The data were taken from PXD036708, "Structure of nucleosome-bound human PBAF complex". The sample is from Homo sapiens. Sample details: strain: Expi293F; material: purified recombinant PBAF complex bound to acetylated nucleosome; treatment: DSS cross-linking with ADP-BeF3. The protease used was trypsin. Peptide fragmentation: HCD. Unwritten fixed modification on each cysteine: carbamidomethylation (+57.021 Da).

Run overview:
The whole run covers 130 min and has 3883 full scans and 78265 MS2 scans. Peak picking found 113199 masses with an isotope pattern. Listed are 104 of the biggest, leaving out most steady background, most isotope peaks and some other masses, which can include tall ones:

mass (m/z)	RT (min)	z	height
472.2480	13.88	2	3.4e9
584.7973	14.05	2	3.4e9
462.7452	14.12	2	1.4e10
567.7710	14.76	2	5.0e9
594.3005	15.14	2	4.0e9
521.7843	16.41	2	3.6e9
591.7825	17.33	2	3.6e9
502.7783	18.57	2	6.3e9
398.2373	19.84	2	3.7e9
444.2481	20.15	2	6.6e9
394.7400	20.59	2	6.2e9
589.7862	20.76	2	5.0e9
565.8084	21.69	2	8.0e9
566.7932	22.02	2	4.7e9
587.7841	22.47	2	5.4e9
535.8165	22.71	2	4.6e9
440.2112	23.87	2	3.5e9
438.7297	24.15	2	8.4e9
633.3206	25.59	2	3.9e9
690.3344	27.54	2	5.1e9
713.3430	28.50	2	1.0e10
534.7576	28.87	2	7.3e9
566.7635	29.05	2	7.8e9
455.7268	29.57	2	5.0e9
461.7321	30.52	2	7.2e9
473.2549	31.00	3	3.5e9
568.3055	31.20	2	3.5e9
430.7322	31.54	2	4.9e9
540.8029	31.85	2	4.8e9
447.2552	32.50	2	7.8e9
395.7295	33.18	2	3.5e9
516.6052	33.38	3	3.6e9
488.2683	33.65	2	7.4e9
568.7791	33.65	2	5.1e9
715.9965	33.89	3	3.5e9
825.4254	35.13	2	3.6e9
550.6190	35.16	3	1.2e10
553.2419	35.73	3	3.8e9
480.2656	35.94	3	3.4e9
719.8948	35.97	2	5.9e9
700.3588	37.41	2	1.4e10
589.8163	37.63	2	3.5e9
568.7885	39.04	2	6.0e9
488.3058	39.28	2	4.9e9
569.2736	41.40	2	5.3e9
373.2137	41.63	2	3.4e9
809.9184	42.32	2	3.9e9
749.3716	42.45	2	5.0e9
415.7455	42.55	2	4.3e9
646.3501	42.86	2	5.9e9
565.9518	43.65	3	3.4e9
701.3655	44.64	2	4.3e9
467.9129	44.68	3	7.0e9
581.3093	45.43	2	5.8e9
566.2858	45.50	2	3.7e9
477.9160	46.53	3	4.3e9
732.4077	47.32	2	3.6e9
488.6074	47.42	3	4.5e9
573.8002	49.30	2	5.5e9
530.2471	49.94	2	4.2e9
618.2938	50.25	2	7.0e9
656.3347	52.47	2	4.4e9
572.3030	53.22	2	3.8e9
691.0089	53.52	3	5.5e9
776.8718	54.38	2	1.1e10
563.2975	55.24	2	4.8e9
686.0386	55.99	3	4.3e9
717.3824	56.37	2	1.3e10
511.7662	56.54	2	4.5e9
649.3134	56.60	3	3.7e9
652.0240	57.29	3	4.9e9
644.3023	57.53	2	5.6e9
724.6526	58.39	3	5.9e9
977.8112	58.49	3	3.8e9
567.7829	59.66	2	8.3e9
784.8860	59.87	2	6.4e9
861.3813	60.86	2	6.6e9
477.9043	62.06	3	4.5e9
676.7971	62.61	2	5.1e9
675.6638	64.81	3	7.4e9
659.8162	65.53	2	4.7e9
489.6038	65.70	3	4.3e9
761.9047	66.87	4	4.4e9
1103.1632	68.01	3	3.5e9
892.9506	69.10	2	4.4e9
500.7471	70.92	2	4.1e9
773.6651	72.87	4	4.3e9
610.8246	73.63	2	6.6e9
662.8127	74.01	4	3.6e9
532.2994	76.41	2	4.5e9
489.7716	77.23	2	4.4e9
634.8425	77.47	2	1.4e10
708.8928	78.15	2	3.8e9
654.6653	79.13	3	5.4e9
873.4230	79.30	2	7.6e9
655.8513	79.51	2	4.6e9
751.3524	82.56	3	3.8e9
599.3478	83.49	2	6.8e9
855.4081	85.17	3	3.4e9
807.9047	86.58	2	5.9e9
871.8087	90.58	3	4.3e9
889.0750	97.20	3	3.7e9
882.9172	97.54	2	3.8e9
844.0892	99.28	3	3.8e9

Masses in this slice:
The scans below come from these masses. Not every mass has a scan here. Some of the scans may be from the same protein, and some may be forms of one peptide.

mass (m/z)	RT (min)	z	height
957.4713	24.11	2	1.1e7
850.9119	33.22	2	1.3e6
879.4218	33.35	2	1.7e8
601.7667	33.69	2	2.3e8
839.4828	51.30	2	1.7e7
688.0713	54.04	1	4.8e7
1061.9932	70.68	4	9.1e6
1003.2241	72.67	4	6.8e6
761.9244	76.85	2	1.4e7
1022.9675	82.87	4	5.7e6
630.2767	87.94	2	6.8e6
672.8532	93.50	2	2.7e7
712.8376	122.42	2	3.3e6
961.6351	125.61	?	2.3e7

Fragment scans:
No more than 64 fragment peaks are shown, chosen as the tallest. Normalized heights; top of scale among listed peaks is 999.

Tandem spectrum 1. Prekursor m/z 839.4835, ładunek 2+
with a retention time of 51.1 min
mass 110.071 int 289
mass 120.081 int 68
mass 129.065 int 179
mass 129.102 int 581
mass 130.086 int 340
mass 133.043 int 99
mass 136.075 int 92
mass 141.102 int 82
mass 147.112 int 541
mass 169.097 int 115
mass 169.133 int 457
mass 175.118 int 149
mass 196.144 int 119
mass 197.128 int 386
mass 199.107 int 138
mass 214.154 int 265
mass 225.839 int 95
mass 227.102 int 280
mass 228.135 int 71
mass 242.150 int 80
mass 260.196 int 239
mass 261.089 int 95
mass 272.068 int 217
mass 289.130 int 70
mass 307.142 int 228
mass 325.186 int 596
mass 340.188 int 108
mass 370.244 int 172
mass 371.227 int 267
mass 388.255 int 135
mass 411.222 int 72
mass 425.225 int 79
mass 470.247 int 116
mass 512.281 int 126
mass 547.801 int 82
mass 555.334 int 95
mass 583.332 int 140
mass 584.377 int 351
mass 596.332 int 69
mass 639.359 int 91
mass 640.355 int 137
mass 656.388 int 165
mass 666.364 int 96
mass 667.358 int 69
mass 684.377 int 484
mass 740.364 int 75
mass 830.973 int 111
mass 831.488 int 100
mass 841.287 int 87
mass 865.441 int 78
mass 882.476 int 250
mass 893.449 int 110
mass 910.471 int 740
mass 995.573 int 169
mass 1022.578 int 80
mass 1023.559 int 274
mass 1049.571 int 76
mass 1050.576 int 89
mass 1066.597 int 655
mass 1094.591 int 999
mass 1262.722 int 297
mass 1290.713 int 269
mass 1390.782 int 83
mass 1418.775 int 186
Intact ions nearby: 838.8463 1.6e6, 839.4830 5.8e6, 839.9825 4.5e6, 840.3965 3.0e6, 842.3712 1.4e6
Top hit: RAGNALTPELAPVQIK
ID confidence: firm, 99%
Identified fragments: 129.065 internal-AG; 129.102 y1-H2O; 130.086 y1-NH3; 141.102 internal-AP-CO; 147.112 y1; 169.097 internal-AP; 169.133 internal-PV-CO; 197.128 internal-PV; 199.107 internal-TP; 214.154 internal-QI-CO; 227.102 internal-PE; 228.135 internal-VQ; 242.150 internal-QI; 260.196 y2; 325.186 internal-PVQ; 340.188 internal-PEL; 370.244 y3-H2O; 371.227 y3-NH3; 388.255 y3; 411.222 internal-PELA; 470.247 b5; 512.281 b10++; 547.801 b11++; 555.334 a6; 583.332 b6; 584.377 y5; 596.332 b12++; 666.364 b7-H2O; 667.358 b7-NH3; 684.377 b7; 830.973 precursor-NH3++; 882.476 a9; 893.449 b9-NH3; 910.471 b9; 1023.559 b10; 1066.597 a11; 1094.591 b11; 1262.722 y12-NH3; 1290.713 b13; 1390.782 a14; 1418.775 b14

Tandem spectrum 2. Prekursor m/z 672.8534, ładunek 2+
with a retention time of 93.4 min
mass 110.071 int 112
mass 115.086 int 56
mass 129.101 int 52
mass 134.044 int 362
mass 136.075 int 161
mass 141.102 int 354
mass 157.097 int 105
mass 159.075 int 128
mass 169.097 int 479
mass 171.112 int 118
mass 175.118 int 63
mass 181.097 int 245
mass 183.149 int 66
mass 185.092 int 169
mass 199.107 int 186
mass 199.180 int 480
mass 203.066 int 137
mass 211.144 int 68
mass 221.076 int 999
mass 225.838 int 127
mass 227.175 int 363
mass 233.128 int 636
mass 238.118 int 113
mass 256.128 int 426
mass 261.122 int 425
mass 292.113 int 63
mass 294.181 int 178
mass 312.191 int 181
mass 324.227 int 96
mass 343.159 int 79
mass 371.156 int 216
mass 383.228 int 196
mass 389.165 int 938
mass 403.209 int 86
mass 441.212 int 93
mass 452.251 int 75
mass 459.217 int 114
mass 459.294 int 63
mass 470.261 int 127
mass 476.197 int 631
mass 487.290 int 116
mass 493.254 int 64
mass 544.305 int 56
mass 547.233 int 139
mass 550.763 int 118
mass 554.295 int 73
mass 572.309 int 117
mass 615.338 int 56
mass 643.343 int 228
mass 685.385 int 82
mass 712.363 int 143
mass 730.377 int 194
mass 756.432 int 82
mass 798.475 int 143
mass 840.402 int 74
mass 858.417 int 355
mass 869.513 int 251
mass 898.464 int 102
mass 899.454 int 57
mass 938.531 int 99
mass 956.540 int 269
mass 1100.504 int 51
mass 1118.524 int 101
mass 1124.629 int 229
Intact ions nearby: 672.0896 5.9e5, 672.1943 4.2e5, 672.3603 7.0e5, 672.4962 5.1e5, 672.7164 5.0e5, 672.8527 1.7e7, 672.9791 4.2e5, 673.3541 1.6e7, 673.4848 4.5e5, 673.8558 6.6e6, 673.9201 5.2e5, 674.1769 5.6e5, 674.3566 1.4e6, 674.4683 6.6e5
Top hit: LLPYPTLASPASD
ID confidence: firm, 99%
Identified fragments: 134.044 y1; 136.075 imm. Y; 141.102 internal-PA-CO; 157.097 internal-SP-CO; 159.075 internal-AS; 169.097 internal-PA; 171.112 internal-PT-CO; 181.097 internal-PT-H2O; 183.149 internal-LP-CO; 185.092 internal-SP; 199.107 internal-PT; 199.180 a2; 203.066 y2-H2O; 211.144 internal-LP; 221.076 y2; 227.175 b2; 233.128 internal-PY-CO; 238.118 internal-ASP-H2O; 256.128 internal-ASP; 261.122 internal-PY; 292.113 y3; 294.181 internal-PTL-H2O; 312.191 internal-PTL; 324.227 b3; 343.159 internal-SPAS; 371.156 y4-H2O; 383.228 internal-PTLA; 389.165 y4; 459.294 a4; 470.261 internal-PTLAS; 476.197 y5; 487.290 b4; 547.233 y6; 572.309 internal-PYPTL; 643.343 internal-PYPTLA; 685.385 b6; 798.475 b7; 840.402 y9-H2O; 858.417 y9; 869.513 b8; 938.531 b9-H2O; 956.540 b9; 1118.524 y11; 1124.629 b11

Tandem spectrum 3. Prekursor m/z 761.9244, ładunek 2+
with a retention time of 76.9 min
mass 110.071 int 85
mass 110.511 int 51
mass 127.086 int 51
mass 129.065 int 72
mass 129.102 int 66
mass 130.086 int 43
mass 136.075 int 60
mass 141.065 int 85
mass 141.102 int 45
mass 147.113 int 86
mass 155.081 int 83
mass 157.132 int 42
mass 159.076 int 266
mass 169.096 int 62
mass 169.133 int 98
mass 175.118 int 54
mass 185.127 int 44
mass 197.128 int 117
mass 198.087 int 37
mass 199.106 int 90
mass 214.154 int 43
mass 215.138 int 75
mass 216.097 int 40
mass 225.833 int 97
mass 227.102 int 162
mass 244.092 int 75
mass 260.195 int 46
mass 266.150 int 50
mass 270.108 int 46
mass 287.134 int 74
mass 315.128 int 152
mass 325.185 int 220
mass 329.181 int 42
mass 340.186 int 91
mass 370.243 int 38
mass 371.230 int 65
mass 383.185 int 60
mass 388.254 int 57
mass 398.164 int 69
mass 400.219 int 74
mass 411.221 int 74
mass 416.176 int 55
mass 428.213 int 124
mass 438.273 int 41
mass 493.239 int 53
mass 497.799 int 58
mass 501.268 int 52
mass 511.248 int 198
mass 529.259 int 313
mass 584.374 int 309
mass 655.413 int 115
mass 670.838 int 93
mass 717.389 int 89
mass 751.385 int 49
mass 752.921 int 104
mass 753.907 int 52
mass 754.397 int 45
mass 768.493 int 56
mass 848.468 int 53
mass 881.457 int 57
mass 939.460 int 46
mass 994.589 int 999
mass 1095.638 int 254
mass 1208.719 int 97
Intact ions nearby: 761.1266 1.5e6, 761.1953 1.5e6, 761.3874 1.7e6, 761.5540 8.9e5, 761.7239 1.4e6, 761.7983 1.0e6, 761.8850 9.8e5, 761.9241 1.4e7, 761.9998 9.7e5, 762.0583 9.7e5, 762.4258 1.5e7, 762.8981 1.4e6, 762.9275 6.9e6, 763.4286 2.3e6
Against scan 1, this peptide measures about 155.12 Da lighter. Shared peaks include scan 1's y1, y2, y3 and y5. Shifted by that mass: scan 1's b5 to 315.128 (b4 here), b6 to 428.213 (b5 here), b7 to 529.259 (b6 here).
Top hit: AGN[Deamidated]ALTPELAPVQIK
ID confidence: firm, 98%
Identified fragments: 129.065 b2; 129.102 y1-H2O; 130.086 y1-NH3; 141.102 internal-AP-CO; 147.113 y1; 157.132 internal-AL-CO; 169.096 internal-AP; 169.133 internal-PV-CO; 185.127 internal-AL; 197.128 internal-PV; 199.106 internal-TP; 215.138 internal-LT; 216.097 a3; 227.102 internal-PE; 244.092 b3; 260.195 y2; 287.134 a4; 315.128 b4; 325.185 internal-PVQ; 340.186 internal-PEL; 370.243 y3-H2O; 371.230 y3-NH3; 388.254 y3; 400.219 a5; 411.221 internal-PELA; 428.213 b5; 438.273 internal-PVQI; 497.799 y9++; 501.268 a6; 511.248 b6-H2O; 529.259 b6; 584.374 y5; 655.413 y6; 752.921 precursor-H2O++; 768.493 y7; 994.589 y9; 1095.638 y10; 1208.719 y11

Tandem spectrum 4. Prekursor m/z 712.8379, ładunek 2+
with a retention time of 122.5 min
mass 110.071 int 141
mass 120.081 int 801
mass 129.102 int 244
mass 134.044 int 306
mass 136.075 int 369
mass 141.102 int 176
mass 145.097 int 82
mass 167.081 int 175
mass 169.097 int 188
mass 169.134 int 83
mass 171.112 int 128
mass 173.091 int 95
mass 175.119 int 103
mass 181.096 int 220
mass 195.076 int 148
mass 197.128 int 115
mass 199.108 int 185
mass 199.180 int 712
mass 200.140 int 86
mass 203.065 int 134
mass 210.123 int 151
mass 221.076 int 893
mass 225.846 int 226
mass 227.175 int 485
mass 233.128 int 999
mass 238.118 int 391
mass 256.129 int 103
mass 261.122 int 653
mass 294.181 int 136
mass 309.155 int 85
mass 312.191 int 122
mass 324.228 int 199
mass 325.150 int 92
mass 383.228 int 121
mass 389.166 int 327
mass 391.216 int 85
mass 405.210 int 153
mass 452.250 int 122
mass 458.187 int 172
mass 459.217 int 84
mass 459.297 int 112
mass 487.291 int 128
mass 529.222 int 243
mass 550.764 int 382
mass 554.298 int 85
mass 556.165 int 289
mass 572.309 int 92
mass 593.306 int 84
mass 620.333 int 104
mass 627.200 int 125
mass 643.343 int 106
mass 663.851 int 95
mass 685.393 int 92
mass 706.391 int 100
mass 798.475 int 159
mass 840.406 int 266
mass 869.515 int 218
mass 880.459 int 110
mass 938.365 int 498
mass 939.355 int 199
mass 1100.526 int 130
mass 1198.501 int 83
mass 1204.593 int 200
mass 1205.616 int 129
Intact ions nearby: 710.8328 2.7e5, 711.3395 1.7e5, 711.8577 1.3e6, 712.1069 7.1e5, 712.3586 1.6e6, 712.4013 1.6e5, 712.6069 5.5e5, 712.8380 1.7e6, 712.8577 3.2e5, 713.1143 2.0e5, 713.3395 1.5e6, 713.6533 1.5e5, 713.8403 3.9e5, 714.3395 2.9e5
Relative to scan 2, the neutral mass is about 79.97 Da heavier. Recurring here: scan 2's b3, b4, b6, b7, b8, y1, y2 and y4. Moved by the same mass: scan 2's b11 to 1204.593, y5 to 556.165, y6 to 627.200, y11 to 1198.501.
Top hit: LLPYPTLAS[Phospho]PASD
ID confidence: firm, 99%
Identified fragments: 134.044 y1; 136.075 imm. Y; 199.180 a2; 203.065 y2-H2O; 221.076 y2; 227.175 b2; 238.118 internal-PAS-H2O; 256.129 internal-PAS; 294.181 internal-PTL-H2O; 312.191 internal-PTL; 324.228 b3; 383.228 internal-PTLA; 389.166 y4; 458.187 y5-H3PO4; 459.297 a4; 487.291 b4; 529.222 y6-H3PO4; 556.165 y5; 572.309 internal-PYPTL; 627.200 y6; 643.343 internal-PYPTLA; 663.851 precursor-H3PO4++; 685.393 b6; 798.475 b7; 840.406 y9-H3PO4; 869.515 b8; 1100.526 y11-H3PO4; 1198.501 y11; 1204.593 b11

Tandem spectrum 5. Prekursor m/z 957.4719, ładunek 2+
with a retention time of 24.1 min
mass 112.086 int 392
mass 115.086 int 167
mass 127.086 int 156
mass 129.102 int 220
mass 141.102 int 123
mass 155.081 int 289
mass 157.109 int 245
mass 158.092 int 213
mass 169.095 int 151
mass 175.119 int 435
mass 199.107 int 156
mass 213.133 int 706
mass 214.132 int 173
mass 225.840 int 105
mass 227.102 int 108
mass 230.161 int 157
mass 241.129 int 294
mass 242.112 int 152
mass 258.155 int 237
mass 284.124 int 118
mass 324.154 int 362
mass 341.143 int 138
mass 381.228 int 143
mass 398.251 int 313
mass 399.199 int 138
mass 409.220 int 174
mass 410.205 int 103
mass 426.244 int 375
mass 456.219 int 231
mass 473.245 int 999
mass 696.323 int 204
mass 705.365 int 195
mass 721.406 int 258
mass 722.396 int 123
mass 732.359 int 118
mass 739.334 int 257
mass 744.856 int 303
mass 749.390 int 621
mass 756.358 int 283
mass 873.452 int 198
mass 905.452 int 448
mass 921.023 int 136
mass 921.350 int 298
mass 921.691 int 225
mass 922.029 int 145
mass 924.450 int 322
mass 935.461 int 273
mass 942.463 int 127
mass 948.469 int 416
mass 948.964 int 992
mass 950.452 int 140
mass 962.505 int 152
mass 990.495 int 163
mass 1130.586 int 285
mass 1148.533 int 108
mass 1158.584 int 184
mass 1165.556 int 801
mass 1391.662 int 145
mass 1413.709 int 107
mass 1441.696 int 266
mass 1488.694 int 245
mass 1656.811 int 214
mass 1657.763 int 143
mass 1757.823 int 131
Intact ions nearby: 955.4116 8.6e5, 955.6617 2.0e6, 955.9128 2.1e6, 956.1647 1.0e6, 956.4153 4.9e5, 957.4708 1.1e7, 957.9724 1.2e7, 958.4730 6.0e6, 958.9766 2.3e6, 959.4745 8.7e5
Top hit: RTPAPPEPGSPAPGEGPSGR
ID confidence: good, 90%
Identified fragments: 112.086 imm. R-NH3; 127.086 internal-PG-CO; 141.102 internal-PA-CO; 155.081 internal-PG; 157.109 y1-H2O; 158.092 y1-NH3; 169.095 internal-PA; 175.119 y1; 199.107 internal-TP; 227.102 internal-PE; 230.161 a2; 241.129 b2-NH3; 242.112 internal-PGS; 258.155 b2; 284.124 internal-EPG; 324.154 internal-PPE; 341.143 internal-PGEG; 398.251 a4; 399.199 y4-NH3; 409.220 b4-NH3; 426.244 b4; 456.219 y5-NH3; 473.245 y5; 696.323 y15++; 732.359 b7-NH3; 739.334 y8-NH3; 744.856 y16++; 749.390 b7; 756.358 y8; 924.450 y10; 948.469 precursor-H2O++; 948.964 precursor-NH3++; 962.505 a10; 990.495 b10; 1130.586 a12; 1148.533 y13-NH3; 1158.584 b12; 1165.556 y13; 1391.662 y15; 1413.709 a15; 1441.696 b15; 1488.694 y16; 1656.811 y18; 1757.823 y19

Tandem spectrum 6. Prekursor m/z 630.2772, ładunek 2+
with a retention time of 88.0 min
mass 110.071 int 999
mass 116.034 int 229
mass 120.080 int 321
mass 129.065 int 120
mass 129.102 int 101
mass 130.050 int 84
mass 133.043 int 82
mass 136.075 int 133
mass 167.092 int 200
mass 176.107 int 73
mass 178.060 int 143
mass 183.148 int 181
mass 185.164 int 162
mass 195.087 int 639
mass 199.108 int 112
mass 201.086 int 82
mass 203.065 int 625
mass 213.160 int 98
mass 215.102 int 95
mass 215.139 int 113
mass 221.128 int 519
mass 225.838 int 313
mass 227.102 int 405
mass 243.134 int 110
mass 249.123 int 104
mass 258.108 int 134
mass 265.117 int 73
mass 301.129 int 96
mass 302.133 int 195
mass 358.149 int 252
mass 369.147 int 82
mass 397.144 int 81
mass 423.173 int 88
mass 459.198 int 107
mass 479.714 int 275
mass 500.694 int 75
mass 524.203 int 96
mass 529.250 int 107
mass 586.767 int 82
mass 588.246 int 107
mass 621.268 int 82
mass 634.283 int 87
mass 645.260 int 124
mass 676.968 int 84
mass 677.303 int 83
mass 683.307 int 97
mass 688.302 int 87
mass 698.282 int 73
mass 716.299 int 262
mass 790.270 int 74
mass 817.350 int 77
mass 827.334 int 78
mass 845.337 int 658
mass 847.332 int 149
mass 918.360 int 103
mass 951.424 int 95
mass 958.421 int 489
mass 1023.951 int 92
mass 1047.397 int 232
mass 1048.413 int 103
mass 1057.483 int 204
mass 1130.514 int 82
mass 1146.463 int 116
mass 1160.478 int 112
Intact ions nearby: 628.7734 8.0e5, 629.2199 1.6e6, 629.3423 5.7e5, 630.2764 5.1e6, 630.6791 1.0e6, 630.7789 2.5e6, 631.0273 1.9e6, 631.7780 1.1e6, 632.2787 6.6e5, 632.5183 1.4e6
Top hit: none found

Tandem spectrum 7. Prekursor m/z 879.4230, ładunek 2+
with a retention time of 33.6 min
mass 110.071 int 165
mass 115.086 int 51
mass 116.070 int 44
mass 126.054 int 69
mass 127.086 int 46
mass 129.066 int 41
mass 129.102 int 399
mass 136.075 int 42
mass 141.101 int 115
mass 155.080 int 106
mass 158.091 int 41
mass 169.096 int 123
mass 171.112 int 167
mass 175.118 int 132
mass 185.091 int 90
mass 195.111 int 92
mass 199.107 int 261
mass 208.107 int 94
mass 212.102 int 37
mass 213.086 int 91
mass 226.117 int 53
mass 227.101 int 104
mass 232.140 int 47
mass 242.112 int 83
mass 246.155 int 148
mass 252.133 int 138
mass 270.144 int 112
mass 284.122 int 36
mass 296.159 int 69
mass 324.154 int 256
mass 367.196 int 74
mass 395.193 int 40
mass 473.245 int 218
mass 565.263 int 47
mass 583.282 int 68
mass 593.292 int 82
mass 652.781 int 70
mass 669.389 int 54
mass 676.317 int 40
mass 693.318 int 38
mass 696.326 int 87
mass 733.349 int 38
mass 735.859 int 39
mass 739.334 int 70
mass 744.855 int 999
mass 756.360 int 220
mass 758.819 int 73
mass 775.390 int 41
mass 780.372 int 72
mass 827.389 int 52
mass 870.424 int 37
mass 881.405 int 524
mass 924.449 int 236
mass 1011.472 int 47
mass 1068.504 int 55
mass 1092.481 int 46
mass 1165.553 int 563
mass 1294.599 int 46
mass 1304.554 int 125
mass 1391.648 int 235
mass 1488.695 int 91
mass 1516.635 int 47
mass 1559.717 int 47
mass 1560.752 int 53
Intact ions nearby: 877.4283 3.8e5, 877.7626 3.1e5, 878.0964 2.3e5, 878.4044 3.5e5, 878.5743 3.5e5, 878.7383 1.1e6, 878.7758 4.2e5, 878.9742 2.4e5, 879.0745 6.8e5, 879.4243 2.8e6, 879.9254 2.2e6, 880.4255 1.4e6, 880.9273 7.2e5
Against scan 5, this peptide measures about 156.10 Da lighter. Recurring here: scan 5's y5, y8, y10, y13, y15, y15++, y16 and y16++. Shifted by that mass: that scan's b4 to 270.144 (b3 here), b7 to 593.292 (b6 here).
Top hit: TPAPPEPGSPAPGEGPSGR
ID confidence: firm, 99%
Identified fragments: 127.086 internal-PG-CO; 141.101 internal-PA-CO; 155.080 internal-PG; 158.091 y1-NH3; 169.096 internal-PA; 171.112 a2; 175.118 y1; 185.091 internal-SP; 195.111 internal-PP; 199.107 b2; 226.117 internal-APG; 227.101 internal-PE; 232.140 y2; 242.112 internal-PGS; 252.133 b3-H2O; 270.144 b3; 284.122 internal-EPG; 324.154 internal-PPE; 367.196 b4; 395.193 internal-APPE; 473.245 y5; 565.263 internal-PPEPGS; 583.282 y13++; 593.292 b6; 696.326 y15++; 739.334 y8-NH3; 744.855 y16++; 756.360 y8; 780.372 y17++; 870.424 precursor-H2O++; 924.449 y10; 1011.472 y11; 1068.504 y12; 1165.553 y13; 1294.599 y14; 1391.648 y15; 1488.695 y16

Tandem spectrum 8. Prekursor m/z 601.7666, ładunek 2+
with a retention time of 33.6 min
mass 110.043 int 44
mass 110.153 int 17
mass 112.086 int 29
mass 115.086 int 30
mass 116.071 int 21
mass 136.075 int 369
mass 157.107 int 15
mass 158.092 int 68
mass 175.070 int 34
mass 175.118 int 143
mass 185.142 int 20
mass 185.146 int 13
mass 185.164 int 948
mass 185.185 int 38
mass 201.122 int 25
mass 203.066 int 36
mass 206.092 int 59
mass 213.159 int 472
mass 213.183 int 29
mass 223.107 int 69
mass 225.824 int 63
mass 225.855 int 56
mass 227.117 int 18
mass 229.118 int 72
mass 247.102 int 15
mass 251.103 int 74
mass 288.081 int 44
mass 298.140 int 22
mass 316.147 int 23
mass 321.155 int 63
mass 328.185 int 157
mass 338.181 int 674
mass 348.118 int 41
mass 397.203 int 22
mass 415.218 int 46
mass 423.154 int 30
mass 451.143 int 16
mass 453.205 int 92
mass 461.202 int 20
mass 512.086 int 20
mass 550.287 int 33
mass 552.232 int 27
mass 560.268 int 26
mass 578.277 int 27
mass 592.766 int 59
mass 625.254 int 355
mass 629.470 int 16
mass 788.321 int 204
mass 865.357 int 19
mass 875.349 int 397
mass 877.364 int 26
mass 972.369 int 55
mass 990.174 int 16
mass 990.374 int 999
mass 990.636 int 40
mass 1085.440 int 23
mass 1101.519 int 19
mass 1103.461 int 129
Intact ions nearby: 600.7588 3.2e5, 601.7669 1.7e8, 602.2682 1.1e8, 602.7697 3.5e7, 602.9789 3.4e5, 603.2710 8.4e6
Top hit: VLDSYGDDYR
ID confidence: firm, 99%
Identified fragments: 112.086 imm. R-NH3; 136.075 imm. Y; 157.107 y1-H2O; 158.092 y1-NH3; 175.070 internal-DS-CO; 175.118 y1; 185.164 a2; 201.122 internal-LD-CO; 203.066 internal-DS; 213.159 b2; 223.107 internal-SY-CO; 229.118 internal-LD; 251.103 internal-SY; 288.081 internal-GDD; 298.140 internal-LDS-H2O; 316.147 internal-LDS; 321.155 y2-NH3; 328.185 b3; 338.181 y2; 397.203 b4-H2O; 415.218 b4; 451.143 internal-YGDD; 453.205 y3; 550.287 a5; 552.232 y9++; 560.268 b5-H2O; 578.277 b5; 592.766 precursor-H2O++; 625.254 y5; 788.321 y6; 865.357 b8; 875.349 y7; 972.369 y8-H2O; 990.374 y8; 1085.440 y9-H2O; 1103.461 y9

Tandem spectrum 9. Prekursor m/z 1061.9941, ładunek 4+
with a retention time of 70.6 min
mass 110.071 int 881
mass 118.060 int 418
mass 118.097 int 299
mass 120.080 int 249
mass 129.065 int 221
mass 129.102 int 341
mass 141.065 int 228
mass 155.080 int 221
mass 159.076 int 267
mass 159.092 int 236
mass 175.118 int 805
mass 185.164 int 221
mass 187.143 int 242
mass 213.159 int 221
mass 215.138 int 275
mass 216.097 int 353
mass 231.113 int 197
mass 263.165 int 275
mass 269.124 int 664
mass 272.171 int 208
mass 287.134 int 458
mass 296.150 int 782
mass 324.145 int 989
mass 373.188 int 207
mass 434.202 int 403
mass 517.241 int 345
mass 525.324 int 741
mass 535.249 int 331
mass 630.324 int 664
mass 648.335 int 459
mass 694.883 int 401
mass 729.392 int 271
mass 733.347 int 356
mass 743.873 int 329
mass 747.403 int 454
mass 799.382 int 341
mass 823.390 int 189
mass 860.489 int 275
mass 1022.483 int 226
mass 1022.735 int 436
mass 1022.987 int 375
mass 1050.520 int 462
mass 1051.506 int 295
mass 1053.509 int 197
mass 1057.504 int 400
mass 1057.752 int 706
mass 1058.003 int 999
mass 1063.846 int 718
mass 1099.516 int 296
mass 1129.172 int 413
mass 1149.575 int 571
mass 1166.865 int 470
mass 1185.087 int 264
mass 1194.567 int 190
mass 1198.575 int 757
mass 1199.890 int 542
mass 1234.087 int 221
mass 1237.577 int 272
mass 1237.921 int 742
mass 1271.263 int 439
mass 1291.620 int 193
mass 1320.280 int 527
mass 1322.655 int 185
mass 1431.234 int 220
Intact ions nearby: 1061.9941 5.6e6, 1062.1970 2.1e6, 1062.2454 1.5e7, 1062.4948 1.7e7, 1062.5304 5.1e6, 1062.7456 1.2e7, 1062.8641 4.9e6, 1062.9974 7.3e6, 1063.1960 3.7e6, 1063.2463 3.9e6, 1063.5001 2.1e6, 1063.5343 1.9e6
Top hit: ASQFTIVLEDEGSQGTDAPTPGNAENEPPEKETLS[Phospho]PPRR
ID confidence: fair, 80%
Next best: ASQFTIVLEDEGSQGTDAPTPGNAENEPPEKET[Phospho]LSPPRR - speculative, 5%
These differ only in where the modification sits.
Identified fragments (top candidate): 120.080 imm. F; 141.065 b2-H2O; 155.080 internal-PG; 159.076 b2; 175.118 y1; 185.164 internal-IV-CO; 187.143 internal-TI-CO; 213.159 internal-IV; 215.138 internal-TI; 216.097 internal-SQ; 263.165 y4++; 269.124 b3-H2O; 287.134 b3; 434.202 b4; 517.241 b5-H2O; 525.324 y4; 535.249 b5; 630.324 b6-H2O; 648.335 b6; 694.883 y12-H3PO4++; 729.392 b7-H2O; 733.347 y19+++; 743.873 y12++; 747.403 b7; 799.382 y21+++; 860.489 b8; 1022.483 y17++; 1022.987 y17++ isotope; 1050.520 y19-H3PO4++; 1057.504 precursor-H2O++++; 1057.752 precursor-NH3++++; 1058.003 precursor-NH3++++ isotope; 1099.516 y19++; 1129.172 y31+++; 1149.575 y21-H3PO4++; 1166.865 y32+++; 1185.087 y22-H3PO4++; 1198.575 y21++; 1199.890 y33+++; 1234.087 y22++; 1237.577 y34+++; 1237.921 y34+++ isotope; 1271.263 y35+++; 1291.620 y23++; 1320.280 y36+++

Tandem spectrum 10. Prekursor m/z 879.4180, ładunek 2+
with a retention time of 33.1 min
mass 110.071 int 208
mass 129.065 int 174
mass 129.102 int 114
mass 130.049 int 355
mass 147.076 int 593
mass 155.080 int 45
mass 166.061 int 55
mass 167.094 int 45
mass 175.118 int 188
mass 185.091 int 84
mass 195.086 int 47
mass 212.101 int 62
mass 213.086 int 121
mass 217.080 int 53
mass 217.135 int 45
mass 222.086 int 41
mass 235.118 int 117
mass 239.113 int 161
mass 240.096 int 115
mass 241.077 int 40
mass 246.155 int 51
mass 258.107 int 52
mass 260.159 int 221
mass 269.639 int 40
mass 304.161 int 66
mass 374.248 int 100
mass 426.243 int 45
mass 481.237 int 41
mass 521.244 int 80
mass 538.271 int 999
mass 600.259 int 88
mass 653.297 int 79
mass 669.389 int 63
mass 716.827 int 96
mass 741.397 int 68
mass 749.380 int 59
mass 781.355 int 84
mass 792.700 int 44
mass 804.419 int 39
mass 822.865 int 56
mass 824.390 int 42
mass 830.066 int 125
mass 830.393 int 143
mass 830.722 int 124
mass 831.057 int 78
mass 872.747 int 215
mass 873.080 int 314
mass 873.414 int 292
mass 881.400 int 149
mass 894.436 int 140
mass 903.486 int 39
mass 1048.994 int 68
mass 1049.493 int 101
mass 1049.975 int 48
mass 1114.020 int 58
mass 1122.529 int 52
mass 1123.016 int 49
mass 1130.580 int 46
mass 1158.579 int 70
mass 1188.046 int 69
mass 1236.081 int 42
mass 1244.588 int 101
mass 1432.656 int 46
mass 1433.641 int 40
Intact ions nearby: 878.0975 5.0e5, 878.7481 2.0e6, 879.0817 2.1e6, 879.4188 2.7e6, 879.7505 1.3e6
Relative to scan 5, the neutral mass is about 156.11 Da lighter. Shared peaks include that scan's b4, b7 and b12. Moved by the same mass: scan 5's y8 to 600.259 (y7 here).
Top hit: RTPAPPEPGSPAPGEGPSG
ID confidence: tentative, 55%
Identified fragments: 426.243 b4; 600.259 y7; 749.380 b7; 1130.580 a12; 1158.579 b12

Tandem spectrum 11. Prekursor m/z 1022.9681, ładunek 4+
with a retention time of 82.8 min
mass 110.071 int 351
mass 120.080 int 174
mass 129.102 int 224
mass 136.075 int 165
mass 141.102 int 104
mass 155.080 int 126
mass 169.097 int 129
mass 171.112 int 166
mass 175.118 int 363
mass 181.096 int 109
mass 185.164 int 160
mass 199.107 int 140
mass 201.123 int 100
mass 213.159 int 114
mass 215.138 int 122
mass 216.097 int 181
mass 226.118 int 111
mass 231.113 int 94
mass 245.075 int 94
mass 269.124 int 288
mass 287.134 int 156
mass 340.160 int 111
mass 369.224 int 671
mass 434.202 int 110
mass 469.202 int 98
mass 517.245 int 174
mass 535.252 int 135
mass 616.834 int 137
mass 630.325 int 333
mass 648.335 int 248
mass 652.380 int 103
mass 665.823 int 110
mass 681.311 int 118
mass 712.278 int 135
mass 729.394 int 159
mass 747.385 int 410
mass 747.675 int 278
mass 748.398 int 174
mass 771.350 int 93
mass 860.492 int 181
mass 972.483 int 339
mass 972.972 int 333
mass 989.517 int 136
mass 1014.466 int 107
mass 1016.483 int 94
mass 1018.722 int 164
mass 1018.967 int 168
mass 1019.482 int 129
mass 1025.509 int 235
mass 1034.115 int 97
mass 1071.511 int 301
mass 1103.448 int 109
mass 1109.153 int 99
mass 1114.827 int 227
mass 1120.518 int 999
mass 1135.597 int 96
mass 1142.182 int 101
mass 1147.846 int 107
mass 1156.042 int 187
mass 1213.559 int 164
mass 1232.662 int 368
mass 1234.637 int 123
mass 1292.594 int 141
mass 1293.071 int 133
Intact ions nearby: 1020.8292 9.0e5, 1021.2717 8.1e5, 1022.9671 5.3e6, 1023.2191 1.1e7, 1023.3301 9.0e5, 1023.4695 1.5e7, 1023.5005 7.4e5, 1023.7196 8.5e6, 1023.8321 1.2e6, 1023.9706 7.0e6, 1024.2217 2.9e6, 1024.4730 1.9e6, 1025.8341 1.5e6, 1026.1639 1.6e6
Top hit: ASQFTIVLEDEGSQGTDAPTPGNAENEPPEKETLS[Phospho]PPR
ID confidence: fair, 75%
Next best: ASQFTIVLEDEGSQGTDAPTPGNAENEPPEKET[Phospho]LSPPR - speculative, 10%
These differ only in where the modification sits.
Identified fragments (top candidate): 120.080 imm. F; 141.102 internal-AP-CO; 155.080 internal-PG; 169.097 internal-AP; 171.112 internal-PT-CO; 175.118 y1; 181.096 internal-PT-H2O; 185.164 internal-IV-CO; 199.107 internal-PT; 213.159 internal-IV; 215.138 internal-TI; 216.097 internal-SQ; 245.075 internal-ED; 269.124 b3-H2O; 287.134 b3; 340.160 internal-PGNA; 369.224 y3; 434.202 b4; 469.202 internal-PGNAE; 517.245 b5-H2O; 535.252 b5; 616.834 y11-H3PO4++; 630.325 b6-H2O; 648.335 b6; 652.380 y6-H3PO4; 665.823 y11++; 681.311 y18+++; 729.394 b7-H2O; 860.492 b8; 972.483 y18-H3PO4++; 989.517 b9; 1018.722 precursor-NH3++++; 1018.967 precursor-NH3++++ isotope; 1034.115 y29+++; 1114.827 y31+++; 1120.518 y20++; 1135.597 y10-H3PO4; 1147.846 y32+++; 1156.042 y21++; 1213.559 y22++; 1232.662 y11-H3PO4; 1292.594 y24++

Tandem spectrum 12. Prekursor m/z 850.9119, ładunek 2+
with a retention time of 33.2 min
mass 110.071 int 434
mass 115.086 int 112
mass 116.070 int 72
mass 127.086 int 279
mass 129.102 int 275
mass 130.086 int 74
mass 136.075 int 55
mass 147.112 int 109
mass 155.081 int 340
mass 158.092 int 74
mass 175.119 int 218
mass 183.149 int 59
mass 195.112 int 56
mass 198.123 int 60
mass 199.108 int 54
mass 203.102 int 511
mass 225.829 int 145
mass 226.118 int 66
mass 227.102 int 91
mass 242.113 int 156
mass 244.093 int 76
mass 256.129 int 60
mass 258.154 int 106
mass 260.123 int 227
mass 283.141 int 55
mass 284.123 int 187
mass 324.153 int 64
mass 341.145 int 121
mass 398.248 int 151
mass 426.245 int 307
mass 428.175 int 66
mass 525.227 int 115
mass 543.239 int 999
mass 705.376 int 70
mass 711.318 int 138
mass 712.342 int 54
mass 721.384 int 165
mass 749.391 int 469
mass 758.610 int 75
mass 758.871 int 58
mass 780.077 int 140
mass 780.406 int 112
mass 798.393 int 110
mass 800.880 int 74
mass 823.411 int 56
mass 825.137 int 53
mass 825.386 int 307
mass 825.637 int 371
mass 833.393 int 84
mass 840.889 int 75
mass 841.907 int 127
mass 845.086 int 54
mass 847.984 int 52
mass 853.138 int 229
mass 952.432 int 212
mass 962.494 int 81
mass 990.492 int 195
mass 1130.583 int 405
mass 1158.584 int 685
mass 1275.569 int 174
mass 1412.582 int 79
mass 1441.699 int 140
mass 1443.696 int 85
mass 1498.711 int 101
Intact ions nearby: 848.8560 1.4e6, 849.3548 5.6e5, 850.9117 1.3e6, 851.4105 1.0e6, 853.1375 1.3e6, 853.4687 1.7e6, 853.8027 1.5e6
Relative to scan 5, this peptide measures about 213.12 Da lighter. Recurring here: scan 5's b2, b4, b7, b10, b12 and b15. Shifted by that mass: scan 5's y5 to 260.123 (y3 here), y8 to 543.239 (y6 here), y10 to 711.318 (y8 here), y13 to 952.432 (y11 here), y16 to 1275.569 (y14 here).
Top hit: RTPAPPEPGSPAPGEGPS
ID confidence: good, 90%
Identified fragments: 127.086 internal-PG-CO; 155.081 internal-PG; 195.112 internal-PP; 199.108 internal-TP; 203.102 y2; 226.118 internal-APG; 227.102 internal-PE; 242.113 y3-H2O; 244.093 internal-GEG; 256.129 internal-SPA; 258.154 b2; 260.123 y3; 284.123 internal-EPG; 324.153 internal-PPE; 341.145 internal-PGEG; 398.248 a4; 426.245 b4; 428.175 y5-H2O; 525.227 y6-H2O; 543.239 y6; 711.318 y8; 712.342 b15-H2O++; 749.391 b7; 798.393 b17++; 841.907 precursor-H2O++; 952.432 y11; 962.494 a10; 990.492 b10; 1130.583 a12; 1158.584 b12; 1275.569 y14; 1441.699 b15; 1498.711 b16

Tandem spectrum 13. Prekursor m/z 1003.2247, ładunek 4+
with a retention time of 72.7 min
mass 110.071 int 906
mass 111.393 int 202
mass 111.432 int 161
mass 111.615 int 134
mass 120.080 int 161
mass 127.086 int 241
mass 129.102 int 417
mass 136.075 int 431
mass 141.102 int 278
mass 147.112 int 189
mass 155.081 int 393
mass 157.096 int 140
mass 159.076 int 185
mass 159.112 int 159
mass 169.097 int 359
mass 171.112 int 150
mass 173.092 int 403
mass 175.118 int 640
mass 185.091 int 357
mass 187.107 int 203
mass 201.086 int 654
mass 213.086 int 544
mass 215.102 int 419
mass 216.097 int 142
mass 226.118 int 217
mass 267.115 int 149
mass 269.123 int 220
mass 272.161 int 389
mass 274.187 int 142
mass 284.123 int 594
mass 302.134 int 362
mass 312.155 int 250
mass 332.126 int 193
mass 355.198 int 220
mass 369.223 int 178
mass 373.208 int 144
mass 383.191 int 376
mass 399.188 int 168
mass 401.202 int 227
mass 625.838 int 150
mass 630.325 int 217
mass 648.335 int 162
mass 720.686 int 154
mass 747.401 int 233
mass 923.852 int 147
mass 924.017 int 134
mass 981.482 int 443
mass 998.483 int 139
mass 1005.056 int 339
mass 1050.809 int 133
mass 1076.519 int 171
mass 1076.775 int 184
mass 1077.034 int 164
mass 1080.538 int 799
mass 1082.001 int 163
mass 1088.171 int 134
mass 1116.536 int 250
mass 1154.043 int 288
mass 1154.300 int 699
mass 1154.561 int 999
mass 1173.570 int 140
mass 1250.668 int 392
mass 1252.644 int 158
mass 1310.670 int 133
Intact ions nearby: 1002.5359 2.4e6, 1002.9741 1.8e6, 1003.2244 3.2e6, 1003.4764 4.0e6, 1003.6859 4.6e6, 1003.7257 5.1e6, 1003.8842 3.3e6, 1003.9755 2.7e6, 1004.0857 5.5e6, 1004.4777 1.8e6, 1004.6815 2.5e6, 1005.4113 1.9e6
Top hit: ASQFTIVLEDEGSQGTDAPTPGNAENEPPEKETLSPPR via the M+1 peak
ID confidence: tentative, 60%
Identified fragments: 120.080 imm. F; 159.076 b2; 175.118 y1; 269.123 b3-H2O; 284.123 internal-DAP; 355.198 internal-PEK; 369.223 y3; 625.838 y11++; 630.325 b6-H2O; 648.335 b6; 720.686 y20+++; 747.401 b7; 981.482 y18++; 998.483 precursor-H2O++++; 1080.538 y20++; 1088.171 y31+++; 1173.570 y22++; 1250.668 y11

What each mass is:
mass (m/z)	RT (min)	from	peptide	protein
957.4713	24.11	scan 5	RTPAPPEPGSPAPGEGPSGR	TFPT
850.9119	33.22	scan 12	RTPAPPEPGSPAPGEGPS	TFPT
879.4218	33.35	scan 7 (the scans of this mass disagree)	TPAPPEPGSPAPGEGPSGR	TFPT
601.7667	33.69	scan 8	VLDSYGDDYR	TFPT
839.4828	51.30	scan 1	RAGNALTPELAPVQIK	TFPT
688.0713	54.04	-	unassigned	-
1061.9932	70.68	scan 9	ASQFTIVLEDEGSQGTDAPTPGNAENEPPEKETLS[Phospho]PPRR (site uncertain)	TFPT
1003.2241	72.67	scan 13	ASQFTIVLEDEGSQGTDAPTPGNAENEPPEKETLSPPR via the M+1 peak (uncertain)	TFPT, if the peptide is right
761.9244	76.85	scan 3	AGN[Deamidated]ALTPELAPVQIK	TFPT
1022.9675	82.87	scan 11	ASQFTIVLEDEGSQGTDAPTPGNAENEPPEKETLS[Phospho]PPR (site uncertain)	TFPT
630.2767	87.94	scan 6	unassigned	-
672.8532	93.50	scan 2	LLPYPTLASPASD	TFPT
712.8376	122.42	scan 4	LLPYPTLAS[Phospho]PASD	TFPT
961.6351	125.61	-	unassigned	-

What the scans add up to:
- Scans 1, 2, 3, 4, 5, 7, 8, 9, 11 and 12: 9 peptides of TCF3 fusion partner (TFPT, P0C1Z6). These scans cover residues 123-190, 201-216 and 241-253 of its 253 residues. Scans 10 and 13 may belong here too.